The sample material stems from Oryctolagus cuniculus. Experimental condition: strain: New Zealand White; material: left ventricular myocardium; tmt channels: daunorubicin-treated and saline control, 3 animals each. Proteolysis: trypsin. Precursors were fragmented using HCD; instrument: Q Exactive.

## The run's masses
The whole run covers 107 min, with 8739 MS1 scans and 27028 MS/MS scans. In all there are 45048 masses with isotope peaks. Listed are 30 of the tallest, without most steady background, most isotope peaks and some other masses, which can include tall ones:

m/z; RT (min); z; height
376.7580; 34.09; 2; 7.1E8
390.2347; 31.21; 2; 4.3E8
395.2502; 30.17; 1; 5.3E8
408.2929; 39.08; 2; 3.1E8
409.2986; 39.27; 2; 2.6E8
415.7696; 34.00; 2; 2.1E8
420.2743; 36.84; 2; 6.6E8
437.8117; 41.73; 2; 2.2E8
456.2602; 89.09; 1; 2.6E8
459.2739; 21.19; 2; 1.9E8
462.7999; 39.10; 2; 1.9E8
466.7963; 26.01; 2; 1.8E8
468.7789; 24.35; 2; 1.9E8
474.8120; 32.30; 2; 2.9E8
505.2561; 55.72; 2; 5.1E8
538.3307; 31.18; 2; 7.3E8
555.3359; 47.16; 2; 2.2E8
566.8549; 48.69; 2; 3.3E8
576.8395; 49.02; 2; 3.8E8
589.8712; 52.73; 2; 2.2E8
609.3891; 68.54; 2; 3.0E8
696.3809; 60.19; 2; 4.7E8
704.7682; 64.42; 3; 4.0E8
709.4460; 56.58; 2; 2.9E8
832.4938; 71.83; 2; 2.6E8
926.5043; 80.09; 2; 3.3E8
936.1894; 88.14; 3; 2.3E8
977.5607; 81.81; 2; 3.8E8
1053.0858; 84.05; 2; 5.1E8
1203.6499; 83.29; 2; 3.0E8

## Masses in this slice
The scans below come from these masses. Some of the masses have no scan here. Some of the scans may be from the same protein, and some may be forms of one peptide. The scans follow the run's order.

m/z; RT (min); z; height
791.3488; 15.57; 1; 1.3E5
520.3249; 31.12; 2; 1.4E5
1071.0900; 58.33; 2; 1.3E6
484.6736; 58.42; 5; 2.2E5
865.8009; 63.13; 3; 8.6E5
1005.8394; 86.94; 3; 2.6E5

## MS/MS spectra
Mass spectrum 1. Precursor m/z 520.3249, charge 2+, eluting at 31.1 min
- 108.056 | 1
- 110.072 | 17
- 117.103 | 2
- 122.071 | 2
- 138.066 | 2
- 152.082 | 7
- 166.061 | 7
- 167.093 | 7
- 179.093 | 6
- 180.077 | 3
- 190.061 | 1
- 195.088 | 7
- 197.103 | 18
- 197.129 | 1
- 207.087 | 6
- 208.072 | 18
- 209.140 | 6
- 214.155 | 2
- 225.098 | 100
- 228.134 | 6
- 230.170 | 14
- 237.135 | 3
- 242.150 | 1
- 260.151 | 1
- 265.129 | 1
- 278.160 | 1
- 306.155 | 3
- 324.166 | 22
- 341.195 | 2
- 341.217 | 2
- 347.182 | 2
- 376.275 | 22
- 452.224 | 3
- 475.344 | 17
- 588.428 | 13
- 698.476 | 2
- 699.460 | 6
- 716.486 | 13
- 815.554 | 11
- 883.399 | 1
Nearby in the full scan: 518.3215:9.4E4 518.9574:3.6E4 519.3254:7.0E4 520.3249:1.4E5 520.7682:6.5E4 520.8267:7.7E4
Best candidate: SHVQLVK[TMT6plex]
Assignment confidence: high
From: Diablo IAP-binding mitochondrial protein (DIABLO, G1TZ19)
Annotation: 110.072 imm. H | 197.103 a2 | 207.087 b2-H2O | 209.140 int. HV-CO | 214.155 int. QL-CO | 225.098 b2 | 228.134 int. VQ | 230.170 intact tag | 237.135 int. HV | 242.150 int. QL | 306.155 b3-H2O | 324.166 b3 | 341.217 int. VQL | 376.275 y1 | 452.224 b4 | 475.344 y2 | 588.428 y3 | 698.476 y4-H2O | 699.460 y4-NH3 | 716.486 y4 | 815.554 y5

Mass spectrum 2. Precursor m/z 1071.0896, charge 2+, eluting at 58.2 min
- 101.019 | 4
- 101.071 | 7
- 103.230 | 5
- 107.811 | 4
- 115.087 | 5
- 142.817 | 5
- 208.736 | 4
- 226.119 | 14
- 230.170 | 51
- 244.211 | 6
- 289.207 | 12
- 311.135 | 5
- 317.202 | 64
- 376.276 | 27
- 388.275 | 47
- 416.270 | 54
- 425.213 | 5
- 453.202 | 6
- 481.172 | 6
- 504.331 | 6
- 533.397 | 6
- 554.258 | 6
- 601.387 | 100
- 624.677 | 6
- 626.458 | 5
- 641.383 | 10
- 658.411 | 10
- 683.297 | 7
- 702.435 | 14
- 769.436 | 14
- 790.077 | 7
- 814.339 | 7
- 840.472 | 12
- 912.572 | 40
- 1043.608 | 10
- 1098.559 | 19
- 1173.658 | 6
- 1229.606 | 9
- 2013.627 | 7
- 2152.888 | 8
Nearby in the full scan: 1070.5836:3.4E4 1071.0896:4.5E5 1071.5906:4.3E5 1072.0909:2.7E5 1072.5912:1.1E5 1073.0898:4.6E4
Best candidate: [TMT6plex]-SVPQQAEEMPLTPQK[TMT6plex]
Assignment confidence: very high
From: Palmdelphin (PALMD, G1T2X6)
Annotation: 101.071 imm. Q | 226.119 int. PQ | 230.170 intact tag | 289.207 a1 | 317.202 b1 | 376.276 y1 | 388.275 a2 | 416.270 b2 | 425.213 int. PQQA | 504.331 y2 | 554.258 int. PQQAE | 601.387 y3 | 641.383 b4 | 683.297 int. PQQAEE | 702.435 y4 | 769.436 b5 | 840.472 b6 | 912.572 y6 | 1043.608 y7 | 1098.559 b8 | 1229.606 b9

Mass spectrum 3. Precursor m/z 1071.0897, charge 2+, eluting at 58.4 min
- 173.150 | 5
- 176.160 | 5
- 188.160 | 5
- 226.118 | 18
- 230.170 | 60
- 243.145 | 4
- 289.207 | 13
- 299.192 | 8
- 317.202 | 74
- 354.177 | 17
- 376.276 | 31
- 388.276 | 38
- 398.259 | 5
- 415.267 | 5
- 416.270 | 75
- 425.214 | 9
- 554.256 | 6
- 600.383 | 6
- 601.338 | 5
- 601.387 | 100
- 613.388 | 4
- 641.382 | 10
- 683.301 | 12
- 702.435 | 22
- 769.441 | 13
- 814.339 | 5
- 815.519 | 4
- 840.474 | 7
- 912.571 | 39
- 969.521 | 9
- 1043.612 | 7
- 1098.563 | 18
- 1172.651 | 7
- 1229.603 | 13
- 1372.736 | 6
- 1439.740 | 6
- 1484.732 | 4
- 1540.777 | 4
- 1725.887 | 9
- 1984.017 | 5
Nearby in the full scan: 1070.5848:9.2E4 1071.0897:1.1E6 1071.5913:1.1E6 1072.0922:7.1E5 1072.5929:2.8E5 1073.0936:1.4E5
Same precursor as scan 2 and at about the same time. The peaks in common include scan 2's b6, b8, b9, y1, y3, y4, y6 and y7.
Best candidate: [TMT6plex]-SVPQQAEEMPLTPQK[TMT6plex]
Assignment confidence: very high
From: Palmdelphin (PALMD, G1T2X6)
Annotation: 226.118 int. PQ | 230.170 intact tag | 289.207 a1 | 317.202 b1 | 354.177 int. PQQ | 376.276 y1 | 388.276 a2 | 398.259 b2-H2O | 416.270 b2 | 425.214 int. PQQA | 554.256 int. PQQAE | 601.387 y3 | 613.388 a4 | 641.382 b4 | 683.301 int. PQQAEE | 702.435 y4 | 769.441 b5 | 815.519 y5 | 840.474 b6 | 912.571 y6 | 969.521 b7 | 1043.612 y7 | 1098.563 b8 | 1172.651 y8 | 1229.603 b9 | 1372.736 y10 | 1439.740 b11 | 1540.777 b12

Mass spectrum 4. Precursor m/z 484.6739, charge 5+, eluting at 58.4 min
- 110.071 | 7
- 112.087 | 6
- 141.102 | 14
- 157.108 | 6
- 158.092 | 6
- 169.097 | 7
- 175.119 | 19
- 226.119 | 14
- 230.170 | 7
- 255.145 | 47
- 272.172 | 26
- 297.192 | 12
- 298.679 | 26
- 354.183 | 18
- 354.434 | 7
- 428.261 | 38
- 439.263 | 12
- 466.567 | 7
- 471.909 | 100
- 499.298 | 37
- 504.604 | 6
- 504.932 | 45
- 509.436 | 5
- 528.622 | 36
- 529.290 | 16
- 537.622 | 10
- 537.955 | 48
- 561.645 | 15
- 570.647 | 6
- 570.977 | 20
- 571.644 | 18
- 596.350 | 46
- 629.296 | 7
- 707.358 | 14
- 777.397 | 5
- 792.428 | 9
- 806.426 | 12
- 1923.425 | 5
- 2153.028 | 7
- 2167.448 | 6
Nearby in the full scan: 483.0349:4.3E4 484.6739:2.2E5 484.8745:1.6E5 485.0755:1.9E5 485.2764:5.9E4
Best candidate: [TMT6plex]-NGLASPPLDILASGGTEPAGVPR isolated at M+1
Assignment confidence: low
Could also be: [TMT6plex]-N[Deamidated]GLASPPLDILASGGTEPAGVPR - very low
Deamidation and a 13C precursor both add about 1 Da.
From: Epiplakin (EPPK1, A0A5F9DR44), if the peptide is right
Annotation, taking the likeliest candidate: 112.087 imm. R-NH3 | 157.108 y1-H2O | 158.092 y1-NH3 | 175.119 y1 | 226.119 int. PAG | 230.170 intact tag | 255.145 y2-NH3 | 272.172 y2 | 298.679 y6^2 | 428.261 y4 | 499.298 y5 | 596.350 y6

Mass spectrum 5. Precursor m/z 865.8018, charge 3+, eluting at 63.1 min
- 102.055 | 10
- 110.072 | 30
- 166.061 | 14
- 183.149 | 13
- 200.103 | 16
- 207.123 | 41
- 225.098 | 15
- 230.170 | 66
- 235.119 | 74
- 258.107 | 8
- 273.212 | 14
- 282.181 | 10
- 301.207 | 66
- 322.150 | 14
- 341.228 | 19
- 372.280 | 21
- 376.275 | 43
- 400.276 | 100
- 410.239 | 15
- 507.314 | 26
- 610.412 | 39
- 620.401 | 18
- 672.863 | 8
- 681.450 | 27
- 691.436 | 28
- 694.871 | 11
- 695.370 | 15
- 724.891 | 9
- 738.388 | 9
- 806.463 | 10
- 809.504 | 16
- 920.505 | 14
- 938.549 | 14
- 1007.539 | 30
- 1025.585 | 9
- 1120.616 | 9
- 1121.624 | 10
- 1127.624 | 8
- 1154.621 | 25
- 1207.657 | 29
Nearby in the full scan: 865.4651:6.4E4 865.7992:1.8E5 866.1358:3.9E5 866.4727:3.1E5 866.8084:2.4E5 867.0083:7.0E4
Best candidate: [TMT6plex]-AVPIAQESEPHSLSNDALMK[TMT6plex]
Assignment confidence: very high
From: Diablo IAP-binding mitochondrial protein (DIABLO, G1TZ19)
Annotation: 102.055 imm. E | 110.072 imm. H | 200.103 int. AQ | 207.123 int. PH-CO | 225.098 int. HS | 230.170 intact tag | 235.119 int. PH | 258.107 int. QE | 273.212 a1 | 282.181 int. PIA | 301.207 b1 | 322.150 int. PHS | 372.280 a2 | 376.275 y1 | 400.276 b2 | 410.239 int. PIAQ | 507.314 y2 | 610.412 b4 | 620.401 y3 | 672.863 y10^2 | 681.450 b5 | 691.436 y4 | 694.871 b11^2 | 695.370 b11^2 iso1 | 738.388 b12^2 | 806.463 y5 | 809.504 b6 | 920.505 y6 | 938.549 b7 | 1007.539 y7 | 1025.585 b8 | 1120.616 y8 | 1121.624 y8 iso1 | 1154.621 b9 | 1207.657 y9

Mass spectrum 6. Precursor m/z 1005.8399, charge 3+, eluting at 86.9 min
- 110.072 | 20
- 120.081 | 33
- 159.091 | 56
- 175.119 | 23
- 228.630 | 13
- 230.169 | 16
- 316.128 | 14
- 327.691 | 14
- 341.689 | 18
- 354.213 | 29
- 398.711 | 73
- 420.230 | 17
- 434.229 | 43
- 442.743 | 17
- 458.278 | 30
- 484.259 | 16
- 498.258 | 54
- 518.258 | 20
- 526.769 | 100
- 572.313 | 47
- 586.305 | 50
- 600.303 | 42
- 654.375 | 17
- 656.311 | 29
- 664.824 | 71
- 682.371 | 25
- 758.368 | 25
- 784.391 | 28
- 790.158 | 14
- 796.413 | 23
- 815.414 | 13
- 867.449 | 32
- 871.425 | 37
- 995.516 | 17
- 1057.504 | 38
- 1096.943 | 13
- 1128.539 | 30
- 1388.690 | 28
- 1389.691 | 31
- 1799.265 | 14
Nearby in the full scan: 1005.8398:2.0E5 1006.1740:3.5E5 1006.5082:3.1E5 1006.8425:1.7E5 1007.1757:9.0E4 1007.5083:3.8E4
Best candidate: [TMT6plex]-LDSHNAQGFEWIFLAWSPDNSPVR
Assignment confidence: very high
From: Twinfilin actin binding protein 2 (TWF2, G1TX74)
Annotation: 110.072 imm. H | 120.081 imm. F | 159.091 imm. W | 175.119 y1 | 230.169 intact tag | 316.128 int. EW | 341.689 b4^2 | 354.213 y3-NH3 | 398.711 b5^2 | 434.229 b6^2 | 458.278 b2 | 498.258 b7^2 | 518.258 b8-NH3^2 | 526.769 b8^2 | 572.313 y5 | 600.303 b9^2 | 654.375 a4 | 656.311 b10-NH3^2 | 664.824 b10^2 | 682.371 b4 | 784.391 y7 | 796.413 b5 | 867.449 b6 | 871.425 y8 | 995.516 b7 | 1057.504 y9 | 1128.539 y10 | 1388.690 y12 | 1389.691 y12 iso1

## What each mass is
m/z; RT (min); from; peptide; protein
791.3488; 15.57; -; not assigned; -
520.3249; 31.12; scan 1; SHVQLVK[TMT6plex]; DIABLO
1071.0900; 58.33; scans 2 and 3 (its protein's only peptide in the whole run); [TMT6plex]-SVPQQAEEMPLTPQK[TMT6plex]; PALMD (rests on one peptide)
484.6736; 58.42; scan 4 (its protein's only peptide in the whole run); [TMT6plex]-NGLASPPLDILASGGTEPAGVPR isolated at M+1 (only a guess); EPPK1, if the peptide is right (rests on one peptide)
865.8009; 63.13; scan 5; [TMT6plex]-AVPIAQESEPHSLSNDALMK[TMT6plex]; DIABLO
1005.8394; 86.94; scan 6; [TMT6plex]-LDSHNAQGFEWIFLAWSPDNSPVR; TWF2

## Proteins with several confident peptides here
- Scans 1 and 5: 2 peptides of Diablo IAP-binding mitochondrial protein (DIABLO, G1TZ19). These scans cover residues 87-106 and 216-222 of its 272 residues.